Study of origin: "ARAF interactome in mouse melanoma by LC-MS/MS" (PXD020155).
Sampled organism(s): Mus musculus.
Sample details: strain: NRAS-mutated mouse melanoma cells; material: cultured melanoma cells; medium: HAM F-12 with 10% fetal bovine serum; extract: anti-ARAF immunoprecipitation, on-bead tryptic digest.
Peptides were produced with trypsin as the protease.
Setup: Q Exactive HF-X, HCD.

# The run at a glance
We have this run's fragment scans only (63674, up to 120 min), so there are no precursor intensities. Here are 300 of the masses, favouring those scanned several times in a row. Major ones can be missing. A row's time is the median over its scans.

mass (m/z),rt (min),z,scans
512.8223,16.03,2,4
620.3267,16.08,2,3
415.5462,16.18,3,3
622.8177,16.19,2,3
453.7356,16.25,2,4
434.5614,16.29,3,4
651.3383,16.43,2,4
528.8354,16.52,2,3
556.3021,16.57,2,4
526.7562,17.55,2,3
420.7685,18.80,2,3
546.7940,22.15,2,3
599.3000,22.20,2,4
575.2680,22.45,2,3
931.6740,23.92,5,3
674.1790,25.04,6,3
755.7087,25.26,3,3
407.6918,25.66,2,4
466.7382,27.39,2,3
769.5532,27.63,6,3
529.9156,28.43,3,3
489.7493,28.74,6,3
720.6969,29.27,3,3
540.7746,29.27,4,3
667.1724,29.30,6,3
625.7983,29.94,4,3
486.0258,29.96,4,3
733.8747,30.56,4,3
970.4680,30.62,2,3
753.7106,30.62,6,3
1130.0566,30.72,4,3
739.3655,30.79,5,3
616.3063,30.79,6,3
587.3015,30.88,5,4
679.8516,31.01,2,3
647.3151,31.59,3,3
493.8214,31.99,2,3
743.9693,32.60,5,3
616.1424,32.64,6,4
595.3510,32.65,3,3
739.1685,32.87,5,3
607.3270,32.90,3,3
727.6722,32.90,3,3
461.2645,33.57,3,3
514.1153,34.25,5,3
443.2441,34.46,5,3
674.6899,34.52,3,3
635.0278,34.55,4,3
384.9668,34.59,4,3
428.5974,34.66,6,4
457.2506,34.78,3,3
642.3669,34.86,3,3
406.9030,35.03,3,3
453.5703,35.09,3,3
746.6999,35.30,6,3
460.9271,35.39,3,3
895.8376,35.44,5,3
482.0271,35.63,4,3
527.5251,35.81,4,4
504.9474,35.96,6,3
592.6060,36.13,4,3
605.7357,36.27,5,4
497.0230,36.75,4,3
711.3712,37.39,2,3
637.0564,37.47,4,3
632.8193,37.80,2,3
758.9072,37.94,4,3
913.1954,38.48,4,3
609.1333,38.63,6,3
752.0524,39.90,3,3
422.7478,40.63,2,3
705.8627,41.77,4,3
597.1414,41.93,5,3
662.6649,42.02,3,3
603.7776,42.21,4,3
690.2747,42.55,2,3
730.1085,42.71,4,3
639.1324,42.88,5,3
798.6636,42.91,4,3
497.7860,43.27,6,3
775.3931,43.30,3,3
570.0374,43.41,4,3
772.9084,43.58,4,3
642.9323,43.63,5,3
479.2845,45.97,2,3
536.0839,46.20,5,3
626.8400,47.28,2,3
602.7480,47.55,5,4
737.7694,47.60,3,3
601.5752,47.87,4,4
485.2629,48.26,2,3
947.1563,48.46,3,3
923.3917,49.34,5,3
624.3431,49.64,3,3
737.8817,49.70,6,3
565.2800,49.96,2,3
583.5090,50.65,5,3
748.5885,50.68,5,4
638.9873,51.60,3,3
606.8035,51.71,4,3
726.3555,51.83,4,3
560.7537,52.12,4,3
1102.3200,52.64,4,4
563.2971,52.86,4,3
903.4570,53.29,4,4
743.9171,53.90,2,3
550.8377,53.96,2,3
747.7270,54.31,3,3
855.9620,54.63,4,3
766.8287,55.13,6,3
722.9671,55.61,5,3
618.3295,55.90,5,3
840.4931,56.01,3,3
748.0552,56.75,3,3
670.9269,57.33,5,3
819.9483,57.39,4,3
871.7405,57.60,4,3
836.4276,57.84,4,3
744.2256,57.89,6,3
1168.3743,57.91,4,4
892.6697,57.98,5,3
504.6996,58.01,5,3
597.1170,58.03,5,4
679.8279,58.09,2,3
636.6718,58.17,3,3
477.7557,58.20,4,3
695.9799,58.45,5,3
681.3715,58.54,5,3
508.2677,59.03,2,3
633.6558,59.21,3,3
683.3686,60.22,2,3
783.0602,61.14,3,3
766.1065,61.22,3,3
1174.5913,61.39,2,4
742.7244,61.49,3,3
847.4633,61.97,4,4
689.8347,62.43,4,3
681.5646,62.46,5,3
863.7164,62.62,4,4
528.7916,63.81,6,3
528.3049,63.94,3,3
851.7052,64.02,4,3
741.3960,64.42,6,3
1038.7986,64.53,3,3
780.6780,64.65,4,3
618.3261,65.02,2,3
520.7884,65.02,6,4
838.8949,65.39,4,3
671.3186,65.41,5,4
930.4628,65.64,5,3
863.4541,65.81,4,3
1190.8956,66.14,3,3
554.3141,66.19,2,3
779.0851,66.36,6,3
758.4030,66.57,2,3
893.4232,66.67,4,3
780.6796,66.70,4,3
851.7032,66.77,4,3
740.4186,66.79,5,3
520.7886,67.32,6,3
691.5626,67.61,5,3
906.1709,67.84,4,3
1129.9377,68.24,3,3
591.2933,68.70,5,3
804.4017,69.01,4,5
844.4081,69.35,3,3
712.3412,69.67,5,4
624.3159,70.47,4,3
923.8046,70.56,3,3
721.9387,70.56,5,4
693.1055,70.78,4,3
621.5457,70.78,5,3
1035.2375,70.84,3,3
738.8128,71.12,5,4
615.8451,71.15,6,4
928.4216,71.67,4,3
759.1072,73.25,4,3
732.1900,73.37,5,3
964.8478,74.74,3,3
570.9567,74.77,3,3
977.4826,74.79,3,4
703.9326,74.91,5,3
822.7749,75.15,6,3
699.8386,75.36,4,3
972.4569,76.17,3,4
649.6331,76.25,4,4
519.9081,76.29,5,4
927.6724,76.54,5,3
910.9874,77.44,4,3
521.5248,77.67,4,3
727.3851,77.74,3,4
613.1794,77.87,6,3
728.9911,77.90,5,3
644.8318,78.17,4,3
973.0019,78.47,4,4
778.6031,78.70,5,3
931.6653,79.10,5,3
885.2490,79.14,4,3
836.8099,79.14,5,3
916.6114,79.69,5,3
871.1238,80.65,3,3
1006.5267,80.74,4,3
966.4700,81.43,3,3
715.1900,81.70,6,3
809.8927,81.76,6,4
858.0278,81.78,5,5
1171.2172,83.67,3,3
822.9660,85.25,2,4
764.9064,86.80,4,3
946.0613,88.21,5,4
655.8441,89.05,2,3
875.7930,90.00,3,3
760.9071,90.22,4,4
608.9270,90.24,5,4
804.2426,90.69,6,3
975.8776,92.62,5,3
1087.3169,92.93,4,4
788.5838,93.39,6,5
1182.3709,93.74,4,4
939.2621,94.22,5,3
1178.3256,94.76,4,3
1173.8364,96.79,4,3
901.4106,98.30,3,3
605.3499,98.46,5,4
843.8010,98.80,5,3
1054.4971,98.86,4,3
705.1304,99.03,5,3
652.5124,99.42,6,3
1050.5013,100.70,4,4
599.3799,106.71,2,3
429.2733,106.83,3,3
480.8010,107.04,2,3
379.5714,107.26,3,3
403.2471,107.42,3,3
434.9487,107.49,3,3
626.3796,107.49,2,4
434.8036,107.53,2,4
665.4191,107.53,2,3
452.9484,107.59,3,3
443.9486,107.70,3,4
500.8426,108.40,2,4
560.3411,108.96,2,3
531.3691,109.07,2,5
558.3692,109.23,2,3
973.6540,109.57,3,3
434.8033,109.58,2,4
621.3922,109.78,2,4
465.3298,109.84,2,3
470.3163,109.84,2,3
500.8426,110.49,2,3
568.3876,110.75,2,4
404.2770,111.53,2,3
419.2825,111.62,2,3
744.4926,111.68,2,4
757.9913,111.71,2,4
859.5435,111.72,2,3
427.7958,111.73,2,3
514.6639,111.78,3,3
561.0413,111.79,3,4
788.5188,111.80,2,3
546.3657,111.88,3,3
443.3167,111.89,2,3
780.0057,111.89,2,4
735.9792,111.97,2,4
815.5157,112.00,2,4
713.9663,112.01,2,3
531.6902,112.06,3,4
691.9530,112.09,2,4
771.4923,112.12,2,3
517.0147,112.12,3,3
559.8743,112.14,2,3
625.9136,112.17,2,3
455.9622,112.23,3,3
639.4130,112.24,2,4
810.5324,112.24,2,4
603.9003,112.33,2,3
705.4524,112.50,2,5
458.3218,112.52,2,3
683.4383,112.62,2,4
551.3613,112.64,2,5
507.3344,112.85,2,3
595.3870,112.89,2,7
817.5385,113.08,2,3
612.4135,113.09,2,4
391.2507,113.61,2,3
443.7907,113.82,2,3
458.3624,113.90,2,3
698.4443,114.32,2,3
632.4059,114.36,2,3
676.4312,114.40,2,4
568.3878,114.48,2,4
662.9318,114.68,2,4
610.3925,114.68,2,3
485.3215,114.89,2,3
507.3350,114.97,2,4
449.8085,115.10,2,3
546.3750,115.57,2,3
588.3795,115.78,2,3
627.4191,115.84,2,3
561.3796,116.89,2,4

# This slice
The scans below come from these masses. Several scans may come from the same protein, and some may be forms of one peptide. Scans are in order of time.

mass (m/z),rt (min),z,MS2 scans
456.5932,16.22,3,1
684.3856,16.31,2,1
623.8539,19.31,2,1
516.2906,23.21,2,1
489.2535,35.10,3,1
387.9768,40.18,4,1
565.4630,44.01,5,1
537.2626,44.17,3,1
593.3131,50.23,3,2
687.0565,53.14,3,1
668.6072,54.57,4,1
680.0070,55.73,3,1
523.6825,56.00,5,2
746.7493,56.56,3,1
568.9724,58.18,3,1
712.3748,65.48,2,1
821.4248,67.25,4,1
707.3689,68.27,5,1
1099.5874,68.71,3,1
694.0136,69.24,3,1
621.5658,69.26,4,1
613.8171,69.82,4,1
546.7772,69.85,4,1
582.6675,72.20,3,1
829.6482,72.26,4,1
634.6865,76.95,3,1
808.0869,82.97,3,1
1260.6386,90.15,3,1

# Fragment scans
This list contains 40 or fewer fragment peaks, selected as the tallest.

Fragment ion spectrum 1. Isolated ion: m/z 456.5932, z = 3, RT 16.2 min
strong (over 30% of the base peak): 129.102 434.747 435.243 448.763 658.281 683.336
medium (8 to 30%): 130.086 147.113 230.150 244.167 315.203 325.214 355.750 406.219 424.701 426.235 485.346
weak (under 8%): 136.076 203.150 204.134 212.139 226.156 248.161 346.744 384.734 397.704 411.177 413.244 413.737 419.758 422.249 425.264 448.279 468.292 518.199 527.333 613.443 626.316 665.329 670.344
Fragment annotation: y1 147.113, y2 244.167, y4 485.346, y5 613.443, y6++ 355.750, b5 658.281, y1-H2O 129.102, y1-NH3 130.086, y2-H2O 226.156
ID: RQEEDPKIKPK (confidence 99%)
Source protein: ATP-dependent RNA helicase DHX29 (Dhx29, Q6PGC1)

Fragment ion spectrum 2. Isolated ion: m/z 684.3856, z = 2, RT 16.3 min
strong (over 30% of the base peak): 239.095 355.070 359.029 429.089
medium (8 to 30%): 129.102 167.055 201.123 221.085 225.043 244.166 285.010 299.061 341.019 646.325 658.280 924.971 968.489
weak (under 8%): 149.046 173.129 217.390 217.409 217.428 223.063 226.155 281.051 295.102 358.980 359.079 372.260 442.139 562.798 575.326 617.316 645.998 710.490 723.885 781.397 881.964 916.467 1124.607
Fragment annotation: y2 244.166, y3 372.260, y6 710.490, b5 658.280, b9 1124.607, y1-H2O 129.102, y2-H2O 226.155
ID: RQEEDPKIKPK (confidence 90%)
Source protein: ATP-dependent RNA helicase DHX29 (Dhx29, Q6PGC1)

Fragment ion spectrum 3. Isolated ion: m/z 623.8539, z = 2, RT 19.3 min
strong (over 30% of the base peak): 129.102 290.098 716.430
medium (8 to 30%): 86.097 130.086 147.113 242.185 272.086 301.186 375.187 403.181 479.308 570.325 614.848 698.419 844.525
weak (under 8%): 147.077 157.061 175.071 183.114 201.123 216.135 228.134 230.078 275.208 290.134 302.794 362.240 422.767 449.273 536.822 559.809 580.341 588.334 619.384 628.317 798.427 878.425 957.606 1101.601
Fragment annotation: y1 147.113, y2 275.208, y3 362.240, y4 449.273, y7 716.430, y8 844.525, y8++ 422.767, y9 957.606, y9++ 479.308, y10++ 536.822, y11++ 580.341, b2 175.071, b3 290.098, b4 403.181, y1-H2O 129.102, y1-NH3 130.086, y6-H2O++ 301.186, y7-H2O 698.419, b2-H2O 157.061, b3-H2O 272.086, a2 147.077, a4 375.187, precursor-H2O++ 614.848, internal LS-H2O 183.114, internal LS 201.123, internal SK 216.135, internal IK 242.185, internal PGLSSK 570.325, immonium L/I 86.097
ID: SSDIKPGLSSKK (confidence 99%)
Source protein: FMR1-interacting protein NUFIP2 (Nufip2, Q5F2E7)

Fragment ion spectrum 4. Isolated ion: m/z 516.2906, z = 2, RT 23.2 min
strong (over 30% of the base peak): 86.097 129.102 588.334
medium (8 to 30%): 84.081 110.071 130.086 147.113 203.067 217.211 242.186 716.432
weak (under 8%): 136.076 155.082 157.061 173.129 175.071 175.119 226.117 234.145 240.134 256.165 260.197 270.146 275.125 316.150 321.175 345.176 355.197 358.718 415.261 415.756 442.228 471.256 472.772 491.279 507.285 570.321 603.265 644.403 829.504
Relative to scan 3, this peptide measures about 215.13 Da lighter. Recurring here: scan 3's y1. Moved by the same mass, divided by the ion's charge: scan 3's y4 to 234.145 (y2 here), y11++ to 472.772 (y9++ here).
Fragment annotation: y1 147.113, y2 234.145, y3 321.175, y5 491.279, y6 588.334, y7 716.432, y7++ 358.718, y8 829.504, y8++ 415.261, y9++ 472.772, b2 203.067, b3 316.150, y1-H2O 129.102, y1-NH3 130.086, y6-H2O 570.321, a2 175.071, precursor-H2O++ 507.285, internal PG 155.082, internal IK 242.186, internal GLSS 345.176, internal PGLS 355.197, internal PGLSS 442.228, immonium K-NH3 84.081, immonium L/I 86.097
ID: SDIKPGLSSK (confidence 99%)
Source protein: FMR1-interacting protein NUFIP2 (Nufip2, Q5F2E7)

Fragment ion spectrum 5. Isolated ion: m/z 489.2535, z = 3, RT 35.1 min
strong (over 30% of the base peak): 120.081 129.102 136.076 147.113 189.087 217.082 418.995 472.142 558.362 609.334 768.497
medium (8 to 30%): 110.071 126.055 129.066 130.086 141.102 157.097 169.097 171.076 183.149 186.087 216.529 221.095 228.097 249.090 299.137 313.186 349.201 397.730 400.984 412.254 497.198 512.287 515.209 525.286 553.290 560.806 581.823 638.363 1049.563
Fragment annotation: y1 147.113, y9 1049.563, y9++ 525.286, y10++ 560.806, y11++ 609.334, b2 249.090, y1-H2O 129.102, y1-NH3 130.086, a2 221.095, immonium Y 136.076
ID: M[+15.9949]TPAYEIRAVGNK (confidence 90%)
Source protein: ATP-dependent RNA helicase A (Dhx9, O70133)

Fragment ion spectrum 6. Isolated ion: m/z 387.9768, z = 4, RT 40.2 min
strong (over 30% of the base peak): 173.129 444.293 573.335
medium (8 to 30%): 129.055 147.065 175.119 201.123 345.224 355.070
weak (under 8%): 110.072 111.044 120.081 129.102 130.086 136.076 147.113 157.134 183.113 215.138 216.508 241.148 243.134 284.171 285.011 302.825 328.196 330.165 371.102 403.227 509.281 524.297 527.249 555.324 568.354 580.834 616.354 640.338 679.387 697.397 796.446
Fragment annotation: y1 147.113, y2 284.171, y4 527.249, y5 640.338, y7 796.446, b2 243.134, y1-H2O 129.102, y1-NH3 130.086, b4-H2O 509.281, a2 215.138, immonium H 110.072
ID: LEQRIIGVINEHK (confidence 90%)
Source protein: ATP-dependent RNA helicase DHX29 (Dhx29, Q6PGC1)

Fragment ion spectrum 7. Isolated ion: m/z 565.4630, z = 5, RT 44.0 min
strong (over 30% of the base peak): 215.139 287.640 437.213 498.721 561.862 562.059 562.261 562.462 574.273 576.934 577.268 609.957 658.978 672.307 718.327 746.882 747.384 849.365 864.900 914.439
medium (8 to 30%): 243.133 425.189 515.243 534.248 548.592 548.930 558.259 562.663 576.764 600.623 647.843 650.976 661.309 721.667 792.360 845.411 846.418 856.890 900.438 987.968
Fragment annotation: -
ID: no confident match

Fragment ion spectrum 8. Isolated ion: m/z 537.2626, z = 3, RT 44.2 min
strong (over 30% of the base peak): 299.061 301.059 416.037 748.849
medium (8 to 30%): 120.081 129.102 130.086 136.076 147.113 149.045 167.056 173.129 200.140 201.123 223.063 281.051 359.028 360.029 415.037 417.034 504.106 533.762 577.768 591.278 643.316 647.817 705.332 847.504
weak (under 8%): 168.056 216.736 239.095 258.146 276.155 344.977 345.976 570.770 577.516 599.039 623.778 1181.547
Fragment annotation: y1 147.113, y2 276.155, y9++ 533.762, y10 1181.547, y10++ 591.278, y11++ 647.817, y12++ 705.332, y13++ 748.849, b2 201.123, y1-H2O 129.102, y1-NH3 130.086, y2-H2O 258.146, a2 173.129
ID: LSDLDSETRSMVEK (confidence 99%)
Source protein: Nuclear migration protein nudC (Nudc, O35685)

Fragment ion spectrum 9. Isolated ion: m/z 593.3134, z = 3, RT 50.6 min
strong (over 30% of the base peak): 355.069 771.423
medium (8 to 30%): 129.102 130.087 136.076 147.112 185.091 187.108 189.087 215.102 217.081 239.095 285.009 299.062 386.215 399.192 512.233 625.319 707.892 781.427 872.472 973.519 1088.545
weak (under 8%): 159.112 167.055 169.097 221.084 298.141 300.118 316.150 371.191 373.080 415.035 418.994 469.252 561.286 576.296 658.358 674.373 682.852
Fragment annotation: y1 147.112, y11++ 658.358, y12++ 707.892, y13++ 781.427, b2 217.081, b5 576.296, y1-H2O 129.102, y1-NH3 130.087, a2 189.087
ID: SEFVILRDEKWGGNK (confidence 90%)
Source protein: Tyrosine--tRNA ligase, cytoplasmic (Yars1, Q91WQ3)
Likely also present: VDTTPGEDLIK/2 at m/z 594.31, with b2 215.102, b3 316.150, y6 674.373, y7 771.423, y8 872.472, y9 973.519, y10 1088.545

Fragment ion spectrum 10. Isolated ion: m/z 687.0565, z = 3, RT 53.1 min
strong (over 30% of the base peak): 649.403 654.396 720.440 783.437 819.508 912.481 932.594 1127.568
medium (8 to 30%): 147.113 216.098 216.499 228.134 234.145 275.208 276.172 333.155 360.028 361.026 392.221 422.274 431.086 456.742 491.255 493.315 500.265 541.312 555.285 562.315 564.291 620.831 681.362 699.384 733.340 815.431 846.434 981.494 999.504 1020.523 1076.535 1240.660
Fragment annotation: y1 147.113, y2 275.208, y3 422.274, y4 493.315, y6 649.403, y7 720.440, y8 819.508, y9 932.594, b6 541.312, b7 654.396, b8 783.437, b8++ 392.221, b9 912.481, b9++ 456.742, b10 999.504, b10++ 500.265, b11 1127.568, b11++ 564.291, b12 1240.660, b12++ 620.831, b10-H2O 981.494, b10-H2O++ 491.255, b11-H2O++ 555.285, internal SQ 216.098, internal VQ 228.134, internal FK 276.172
ID: KVQGGALEESQLVAGVAFKK (confidence 99%)
Source protein: T-complex protein 1 subunit eta (Cct7, P80313)

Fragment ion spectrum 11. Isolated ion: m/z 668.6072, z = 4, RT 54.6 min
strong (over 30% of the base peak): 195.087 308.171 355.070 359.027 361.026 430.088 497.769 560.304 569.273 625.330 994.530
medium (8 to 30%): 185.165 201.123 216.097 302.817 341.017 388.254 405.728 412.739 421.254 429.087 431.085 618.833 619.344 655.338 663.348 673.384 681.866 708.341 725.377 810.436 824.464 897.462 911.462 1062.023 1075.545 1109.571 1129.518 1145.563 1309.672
Fragment annotation: y3 388.254, y5 560.304, y6 673.384, y7 810.436, y7++ 405.728, y8 897.462, y9 994.530, y9++ 497.769, y10 1109.571, y12 1309.672, y12++ 655.338, y21++ 1062.023, b2 195.087, b3 308.171, b4 421.254, b13++ 625.330, b14++ 681.866, b15++ 725.377, internal LS 201.123, internal SGA 216.097
ID: GHILKPGTTESGALSLDPSHIGDLQK (confidence 99%)
Source protein: FMR1-interacting protein NUFIP2 (Nufip2, Q5F2E7)

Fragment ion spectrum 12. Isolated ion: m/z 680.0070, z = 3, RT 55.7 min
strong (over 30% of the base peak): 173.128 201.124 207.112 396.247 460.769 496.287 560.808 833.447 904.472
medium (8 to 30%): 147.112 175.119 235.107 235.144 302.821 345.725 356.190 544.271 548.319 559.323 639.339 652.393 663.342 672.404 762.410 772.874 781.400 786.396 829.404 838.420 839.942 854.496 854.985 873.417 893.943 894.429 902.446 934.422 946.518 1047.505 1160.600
Fragment annotation: y3 356.190, y5 544.271, y7 786.396, y13++ 781.400, y14++ 838.420, y15++ 902.446, b2 235.107, y2-H2O 201.124, y6-H2O 639.339, y15-NH3++ 893.943, a2 207.112
ID: SFQNYIRQQSEISTHSI (confidence 90%)
Source protein: Ras GTPase-activating protein 3 (Rasa3, Q60790)

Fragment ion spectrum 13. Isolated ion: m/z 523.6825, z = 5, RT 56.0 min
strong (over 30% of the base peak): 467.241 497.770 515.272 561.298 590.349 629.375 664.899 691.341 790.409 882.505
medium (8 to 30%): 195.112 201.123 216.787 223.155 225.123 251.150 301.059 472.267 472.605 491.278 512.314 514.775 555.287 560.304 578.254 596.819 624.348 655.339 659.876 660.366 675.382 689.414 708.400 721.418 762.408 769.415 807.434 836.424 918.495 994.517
Against scan 11, the neutral mass is about 57.02 Da lighter. Recurring here: that scan's y5, y9, y9++ and y12++. Shifted by that mass, divided by the ion's charge: that scan's b3 to 251.150 (b2 here), b13++ to 596.819 (b12++ here).
Fragment annotation: y5 560.304, y9 994.517, y9++ 497.770, y10++ 555.287, y12++ 655.339, b2 251.150, b11++ 561.298, b12++ 596.819, b6-NH3 629.375, a2 223.155
ID: HILKPGTTESGALSLDPSHIGDLQK (confidence 90%)
Source protein: FMR1-interacting protein NUFIP2 (Nufip2, Q5F2E7)

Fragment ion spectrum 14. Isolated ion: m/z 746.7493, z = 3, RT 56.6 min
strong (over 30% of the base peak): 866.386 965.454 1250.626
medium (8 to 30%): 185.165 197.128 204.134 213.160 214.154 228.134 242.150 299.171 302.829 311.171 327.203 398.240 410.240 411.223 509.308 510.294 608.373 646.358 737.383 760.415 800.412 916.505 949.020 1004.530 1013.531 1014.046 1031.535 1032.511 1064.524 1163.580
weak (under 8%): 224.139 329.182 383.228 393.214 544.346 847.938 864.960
Fragment annotation: y2 204.134, y5 544.346, y7 760.415, y9 916.505, y10 1031.535, y15++ 800.412, y19++ 1013.531, b2 213.160, b3 327.203, b4 398.240, b16++ 847.938, y19-H2O++ 1004.530, a2 185.165, internal LNA 299.171
ID: VLNALKPEKDVDGVTDINLGK (confidence 90%)
Source protein: Monofunctional C1-tetrahydrofolate synthase, mitochondrial (Mthfd1l, Q3V3R1)

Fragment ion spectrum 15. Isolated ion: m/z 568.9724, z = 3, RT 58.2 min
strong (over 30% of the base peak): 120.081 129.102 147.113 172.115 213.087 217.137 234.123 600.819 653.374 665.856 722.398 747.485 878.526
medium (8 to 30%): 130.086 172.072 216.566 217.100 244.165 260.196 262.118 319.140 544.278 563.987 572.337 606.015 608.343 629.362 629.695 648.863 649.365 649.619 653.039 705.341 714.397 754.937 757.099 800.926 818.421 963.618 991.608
Fragment annotation: y1 147.113, y2 244.165, y11++ 608.343, y12++ 665.856, y13++ 722.398, b2 262.118, y1-H2O 129.102, y1-NH3 130.086, a2 234.123, immonium F 120.081
ID: NFLDLISSSGRRDPK (confidence 90%)
Source protein: Ras GTPase-activating protein 3 (Rasa3, Q60790)

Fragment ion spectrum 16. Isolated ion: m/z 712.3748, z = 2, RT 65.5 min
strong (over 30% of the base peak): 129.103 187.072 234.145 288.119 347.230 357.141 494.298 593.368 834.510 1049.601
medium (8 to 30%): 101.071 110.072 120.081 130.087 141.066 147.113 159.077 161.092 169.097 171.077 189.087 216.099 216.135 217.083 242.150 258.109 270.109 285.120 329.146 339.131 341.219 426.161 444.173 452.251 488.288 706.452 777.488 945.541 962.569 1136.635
Fragment annotation: y1 147.113, y2 234.145, y3 347.230, y4 494.298, y5 593.368, y6 706.452, y7 777.488, y8 834.510, y9 962.569, y10 1049.601, y11 1136.635, b2 187.072, b3 288.119, y1-H2O 129.103, y1-NH3 130.087, y2-H2O 216.135, y9-NH3 945.541, b3-H2O 270.109, b4-H2O 357.141, b5-H2O 444.173, a2 159.077, internal TS-CO 161.092, internal TS-H2O 171.077, internal TS 189.087, internal SQ 216.099, internal DT 217.083, internal GAL 242.150, internal GALV 341.219, immonium Q 101.071, immonium F 120.081
ID: ADTSSQGALVFLSK (confidence 99%)
Source protein: FMR1-interacting protein NUFIP2 (Nufip2, Q5F2E7)

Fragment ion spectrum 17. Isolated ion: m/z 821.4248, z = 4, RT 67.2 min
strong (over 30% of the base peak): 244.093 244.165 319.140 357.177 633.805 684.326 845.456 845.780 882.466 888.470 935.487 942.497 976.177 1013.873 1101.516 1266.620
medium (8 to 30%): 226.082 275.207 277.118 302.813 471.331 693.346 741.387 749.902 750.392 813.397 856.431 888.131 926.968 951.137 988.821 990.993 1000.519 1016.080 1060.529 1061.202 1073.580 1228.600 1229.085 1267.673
Fragment annotation: y2 275.207, y4 471.331, y17++ 1016.080, y21++ 1267.673, y21+++ 845.456, y22+++ 888.131, y23+++ 942.497, y24+++ 976.177, y25+++ 1013.873, b2 244.093, b3 357.177, b20++ 1229.085, b2-H2O 226.082, y22+++ isotope 888.470
ID: NELTYQMEQDHNLQSVLQERELLPVKK (confidence 90%)
Source protein: ATP-dependent RNA helicase A (Dhx9, O70133)

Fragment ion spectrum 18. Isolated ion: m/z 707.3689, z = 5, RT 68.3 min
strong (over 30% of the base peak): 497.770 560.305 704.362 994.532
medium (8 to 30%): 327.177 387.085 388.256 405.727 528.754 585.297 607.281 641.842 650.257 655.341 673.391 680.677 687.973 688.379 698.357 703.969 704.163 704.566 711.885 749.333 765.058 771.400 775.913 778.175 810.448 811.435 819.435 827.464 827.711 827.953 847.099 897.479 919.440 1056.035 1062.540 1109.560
Against scan 11, the neutral mass is about 861.41 Da heavier. Shared peaks include that scan's y6, y7, y7++, y8, y9, y9++, y10 and y12++. Moved by the same mass, divided by the ion's charge: that scan's b13++ to 1056.035 (b20++ here).
Fragment annotation: y3 388.256, y5 560.305, y6 673.391, y7 810.448, y7++ 405.727, y8 897.479, y9 994.532, y9++ 497.770, y10 1109.560, y12++ 655.341, y13++ 711.885, y15++ 775.913, y16++ 819.435, b6 749.333, b8 919.440, b9++ 528.754, b10++ 585.297, b11++ 641.842, b19+++ 680.677, b20++ 1056.035, b20+++ 704.362, b24+++ 847.099, b3-H3PO4 327.177, precursor-NH3^5 703.969, internal PSHIGD 607.281
ID: RTS[+79.9663]PQVLGHILKPGTTESGALSLDPSHIGDLQK (confidence 90%); or RT[+79.9663]SPQVLGHILKPGTTESGALSLDPSHIGDLQK (confidence 10%)
The site of the modification is ambiguous.
Source protein: FMR1-interacting protein NUFIP2 (Nufip2, Q5F2E7)

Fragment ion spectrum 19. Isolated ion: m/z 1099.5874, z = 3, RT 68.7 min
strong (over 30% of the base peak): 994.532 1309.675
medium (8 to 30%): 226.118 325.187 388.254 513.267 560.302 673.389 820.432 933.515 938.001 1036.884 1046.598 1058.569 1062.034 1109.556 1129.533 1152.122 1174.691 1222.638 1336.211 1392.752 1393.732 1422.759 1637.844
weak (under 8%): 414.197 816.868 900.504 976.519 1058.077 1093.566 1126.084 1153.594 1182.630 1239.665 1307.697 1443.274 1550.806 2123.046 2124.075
Relative to scan 11, the neutral mass is about 625.34 Da heavier. The peaks in common include that scan's y3, y5, y6, y9, y10, y12 and y21++. Moved by the same mass, divided by the ion's charge: that scan's b2 to 820.432 (b8 here), b3 to 933.515 (b9 here), b4 to 1046.598 (b10 here), b13++ to 938.001 (b19++ here).
Fragment annotation: y3 388.254, y5 560.302, y6 673.389, y9 994.532, y10 1109.556, y11 1222.638, y12 1309.675, y13 1422.759, y15 1550.806, y16 1637.844, y21 2123.046, y21++ 1062.034, y22++ 1126.084, y23++ 1182.630, y25++ 1307.697, y26++ 1336.211, y27++ 1392.752, b4 414.197, b5 513.267, b8 820.432, b9 933.515, b10 1046.598, b11 1174.691, b19++ 938.001, b23++ 1152.122, y9-H2O 976.519, precursor-H2O+++ 1093.566, internal PQ 226.118, internal PQV 325.187
ID: TSPQVLGHILKPGTTESGALSLDPSHIGDLQK (confidence 99%)
Source protein: FMR1-interacting protein NUFIP2 (Nufip2, Q5F2E7)

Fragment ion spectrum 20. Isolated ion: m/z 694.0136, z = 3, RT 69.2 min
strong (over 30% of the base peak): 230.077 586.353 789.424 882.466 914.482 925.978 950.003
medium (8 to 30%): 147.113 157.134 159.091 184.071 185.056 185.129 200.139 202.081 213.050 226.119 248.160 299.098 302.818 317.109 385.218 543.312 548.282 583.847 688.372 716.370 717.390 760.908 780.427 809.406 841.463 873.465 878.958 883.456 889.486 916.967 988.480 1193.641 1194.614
Fragment annotation: y1 147.113, y2 248.160, y3 385.218, y4 548.282, y10++ 586.353, y12++ 717.390, y13++ 760.908, y14++ 789.424, y15++ 882.466, y16++ 925.978, b2 230.077, b3 317.109, y14-H2O++ 780.427, y15-H2O++ 873.465, y16-H2O++ 916.967, b2-NH3 213.050, b3-H2O 299.098, a2 202.081, internal AI-CO 157.134, internal AI 185.129, immonium W 159.091
ID: NDSWGSFDLRAAIVYHTK (confidence 99%)
Source protein: FMR1-interacting protein NUFIP2 (Nufip2, Q5F2E7)

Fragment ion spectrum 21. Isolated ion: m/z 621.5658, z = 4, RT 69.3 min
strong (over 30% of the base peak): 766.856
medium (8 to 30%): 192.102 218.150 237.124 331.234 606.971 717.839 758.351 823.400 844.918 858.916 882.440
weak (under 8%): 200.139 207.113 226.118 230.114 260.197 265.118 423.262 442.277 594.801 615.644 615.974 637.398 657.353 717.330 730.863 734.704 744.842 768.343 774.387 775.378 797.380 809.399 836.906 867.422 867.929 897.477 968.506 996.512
Fragment annotation: y2 260.197, y3 423.262, y5 637.398, y7 897.477, y8 968.506, y17++ 996.512, b2 265.118, a2 237.124
ID: YTQVGPDHNRSFIAEMTIYIK (confidence 90%)
Source protein: ATP-dependent RNA helicase A (Dhx9, O70133)

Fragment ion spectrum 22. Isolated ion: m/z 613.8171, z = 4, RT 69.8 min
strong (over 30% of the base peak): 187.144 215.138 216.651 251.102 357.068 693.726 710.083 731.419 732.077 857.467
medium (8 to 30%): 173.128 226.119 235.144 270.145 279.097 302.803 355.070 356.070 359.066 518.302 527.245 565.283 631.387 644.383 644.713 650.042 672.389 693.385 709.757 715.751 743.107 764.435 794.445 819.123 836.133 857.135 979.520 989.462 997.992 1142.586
Fragment annotation: y4 518.302, y5 631.387, y6 794.445, y8 979.520, y9 1142.586, y17++ 997.992, b3-H2O 270.145
ID: SSLAVADSDHLTIYNAYLGWKK (confidence 90%)
Source protein: ATP-dependent RNA helicase DHX29 (Dhx29, Q6PGC1)

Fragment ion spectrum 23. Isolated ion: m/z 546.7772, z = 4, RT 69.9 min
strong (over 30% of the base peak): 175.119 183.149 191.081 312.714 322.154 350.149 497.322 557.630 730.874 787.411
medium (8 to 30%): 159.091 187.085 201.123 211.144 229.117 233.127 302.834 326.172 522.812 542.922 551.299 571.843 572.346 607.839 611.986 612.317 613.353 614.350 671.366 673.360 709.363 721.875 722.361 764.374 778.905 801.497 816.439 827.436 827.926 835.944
Fragment annotation: -
ID: no reliable match

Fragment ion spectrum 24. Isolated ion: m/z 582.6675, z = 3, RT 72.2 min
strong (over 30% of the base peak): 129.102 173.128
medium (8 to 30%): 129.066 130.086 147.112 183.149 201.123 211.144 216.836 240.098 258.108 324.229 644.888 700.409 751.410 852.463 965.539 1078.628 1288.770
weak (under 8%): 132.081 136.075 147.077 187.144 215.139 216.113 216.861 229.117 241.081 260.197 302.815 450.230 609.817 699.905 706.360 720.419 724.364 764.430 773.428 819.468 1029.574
Fragment annotation: y1 147.112, y2 260.197, y6 724.364, y7 852.463, y8 965.539, y9 1078.628, y11 1288.770, y11++ 644.888, y13++ 773.428, b2 201.123, y1-H2O 129.102, y1-NH3 130.086, y6-H2O 706.360, y12-H2O++ 699.905, y12-NH3++ 700.409, b7-NH3 764.430, a2 173.128, internal PI-CO 183.149, internal PI 211.144, internal EQ-H2O 240.098, internal EQ 258.108, internal PIL 324.229
ID: SIEQPILLKEGFMIK (confidence 99%)
Source protein: Ras GTPase-activating protein 3 (Rasa3, Q60790)

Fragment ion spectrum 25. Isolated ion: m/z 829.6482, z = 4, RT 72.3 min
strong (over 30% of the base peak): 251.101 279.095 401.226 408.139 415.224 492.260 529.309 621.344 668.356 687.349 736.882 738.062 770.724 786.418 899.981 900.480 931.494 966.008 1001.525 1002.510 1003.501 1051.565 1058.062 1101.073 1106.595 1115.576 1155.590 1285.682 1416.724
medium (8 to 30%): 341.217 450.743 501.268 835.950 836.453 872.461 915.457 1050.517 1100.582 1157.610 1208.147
Fragment annotation: y11++ 668.356, y16++ 931.494, y16+++ 621.344, y18++ 1050.517, y20++ 1155.590, y20+++ 770.724, b2 279.095, b3 408.139, y17-H3PO4++ 966.008, y18-H3PO4++ 1001.525, y19-H3PO4++ 1058.062, y20-H3PO4++ 1106.595, a2 251.101
ID: DYEIENQNPLAS[+79.9663]PTNTLLGSAKEQRYQR (confidence 90%)
Source protein: FMR1-interacting protein NUFIP2 (Nufip2, Q5F2E7)

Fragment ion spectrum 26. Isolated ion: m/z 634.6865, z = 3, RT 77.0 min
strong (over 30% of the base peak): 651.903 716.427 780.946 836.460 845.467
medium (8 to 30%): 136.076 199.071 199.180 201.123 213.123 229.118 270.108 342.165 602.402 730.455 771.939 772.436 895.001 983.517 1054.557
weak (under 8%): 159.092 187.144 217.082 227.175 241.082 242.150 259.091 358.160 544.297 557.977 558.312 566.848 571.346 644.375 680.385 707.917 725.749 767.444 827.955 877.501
Fragment annotation: y5 602.402, y6 730.455, y9++ 566.848, y11++ 651.903, y12++ 716.427, y13++ 780.946, y14++ 845.467, y15++ 895.001, b2 213.123, b3 342.165, y12-NH3++ 707.917, y13-H2O++ 771.939, y13-NH3++ 772.436, y14-H2O++ 836.460, internal VE-CO 201.123, internal VE 229.118, internal EE-H2O 241.082, internal EE 259.091, internal VEE 358.160
ID: [+42.0106]-AVEEEGLRVFQSVRIK (confidence 99%)
Source protein: Ras GTPase-activating protein 3 (Rasa3, Q60790)

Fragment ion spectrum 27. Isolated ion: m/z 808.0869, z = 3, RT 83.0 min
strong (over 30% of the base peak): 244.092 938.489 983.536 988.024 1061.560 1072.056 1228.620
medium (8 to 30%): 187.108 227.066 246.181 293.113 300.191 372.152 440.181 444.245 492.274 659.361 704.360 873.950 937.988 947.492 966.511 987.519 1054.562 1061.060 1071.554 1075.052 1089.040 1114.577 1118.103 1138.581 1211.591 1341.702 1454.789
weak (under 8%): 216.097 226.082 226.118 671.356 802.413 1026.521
Fragment annotation: y2 246.181, y18++ 1054.562, b19++ 1089.040, b20++ 1138.581, precursor-NH3+++ 802.413
ID: DAQSNAARDFVNYLVRINEVK (confidence 55%)
Source protein: ATP-dependent RNA helicase A (Dhx9, O70133), if the peptide is right

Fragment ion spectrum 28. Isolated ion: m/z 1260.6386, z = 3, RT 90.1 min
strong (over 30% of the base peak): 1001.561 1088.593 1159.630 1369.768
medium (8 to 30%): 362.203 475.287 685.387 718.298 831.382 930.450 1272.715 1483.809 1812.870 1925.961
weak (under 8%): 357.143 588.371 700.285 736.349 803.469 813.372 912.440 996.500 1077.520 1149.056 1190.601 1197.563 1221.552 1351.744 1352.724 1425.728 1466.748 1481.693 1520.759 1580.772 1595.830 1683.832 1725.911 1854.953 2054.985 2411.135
Fragment annotation: y4 362.203, y5 475.287, y6 588.371, y8 803.469, y10 1001.561, y11 1088.593, y12 1159.630, y13 1272.715, y14 1369.768, y14++ 685.387, y15 1483.809, y17 1725.911, y18 1854.953, y26++ 1425.728, y30++ 1595.830, b8 718.298, b9 831.382, b10 930.450, b11 1077.520, b12 1190.601, b15 1520.759, b16 1683.832, b17 1812.870, b18 1925.961, b19 2054.985, b21++ 1149.056, b22 2411.135, y14-H2O 1351.744, y27-NH3++ 1466.748, b4-H2O 357.143, b8-H2O 700.285, b9-H2O 813.372, b10-H2O 912.440, b22-NH3++ 1197.563
ID: ADTSSQGALVFLSKDYEIENQNPLASPTNTLLGSAK (confidence 99%)
Source protein: FMR1-interacting protein NUFIP2 (Nufip2, Q5F2E7)

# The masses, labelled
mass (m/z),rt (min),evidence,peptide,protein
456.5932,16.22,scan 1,RQEEDPKIKPK,Dhx29
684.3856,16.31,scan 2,RQEEDPKIKPK,Dhx29
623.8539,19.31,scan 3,SSDIKPGLSSKK,Nufip2
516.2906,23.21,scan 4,SDIKPGLSSK,Nufip2
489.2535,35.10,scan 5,M[+15.9949]TPAYEIRAVGNK,Dhx9
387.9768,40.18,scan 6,LEQRIIGVINEHK,Dhx29
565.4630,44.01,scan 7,no label,-
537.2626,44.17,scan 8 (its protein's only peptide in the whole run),LSDLDSETRSMVEK,Nudc (rests on one peptide)
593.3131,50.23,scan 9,SEFVILRDEKWGGNK,Yars1
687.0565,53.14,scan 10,KVQGGALEESQLVAGVAFKK,Cct7
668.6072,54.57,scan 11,GHILKPGTTESGALSLDPSHIGDLQK,Nufip2
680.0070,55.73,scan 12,SFQNYIRQQSEISTHSI,Rasa3
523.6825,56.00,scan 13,HILKPGTTESGALSLDPSHIGDLQK,Nufip2
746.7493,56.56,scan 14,VLNALKPEKDVDGVTDINLGK,Mthfd1l
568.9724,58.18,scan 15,NFLDLISSSGRRDPK,Rasa3
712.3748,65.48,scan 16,ADTSSQGALVFLSK,Nufip2
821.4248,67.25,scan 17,NELTYQMEQDHNLQSVLQERELLPVKK,Dhx9
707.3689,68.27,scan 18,RTS[+79.9663]PQVLGHILKPGTTESGALSLDPSHIGDLQK (site uncertain),Nufip2
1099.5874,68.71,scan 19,TSPQVLGHILKPGTTESGALSLDPSHIGDLQK,Nufip2
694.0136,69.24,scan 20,NDSWGSFDLRAAIVYHTK,Nufip2
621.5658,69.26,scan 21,YTQVGPDHNRSFIAEMTIYIK,Dhx9
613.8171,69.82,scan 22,SSLAVADSDHLTIYNAYLGWKK,Dhx29
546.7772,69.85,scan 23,no label,-
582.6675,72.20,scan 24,SIEQPILLKEGFMIK,Rasa3
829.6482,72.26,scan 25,DYEIENQNPLAS[+79.9663]PTNTLLGSAKEQRYQR,Nufip2
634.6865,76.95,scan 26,[+42.0106]-AVEEEGLRVFQSVRIK,Rasa3
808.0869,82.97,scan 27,DAQSNAARDFVNYLVRINEVK (uncertain),"Dhx9, if the peptide is right"
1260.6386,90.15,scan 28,ADTSSQGALVFLSKDYEIENQNPLASPTNTLLGSAK,Nufip2

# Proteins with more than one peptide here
- Scans 1, 2, 6 and 22: 3 peptides of ATP-dependent RNA helicase DHX29 (Dhx29, Q6PGC1). These scans cover residues 92-104, 207-217 and 1125-1146 of its 1365 residues.
- Scans 3, 4, 11, 13, 16, 18, 19, 20, 25 and 28: 10 peptides of FMR1-interacting protein NUFIP2 (Nufip2, Q5F2E7). These scans cover residues 303-314, 568-642 and 647-664 of its 692 residues.
- Scans 5, 17 and 21: 3 peptides of ATP-dependent RNA helicase A (Dhx9, O70133). These scans cover residues 17-29, 202-222 and 368-394 of its 1380 residues. Scan 27 may belong here too.
- Scans 12, 15, 24 and 26: 4 peptides of Ras GTPase-activating protein 3 (Rasa3, Q60790). These scans cover residues 2-17, 556-585 and 818-834 of its 834 residues.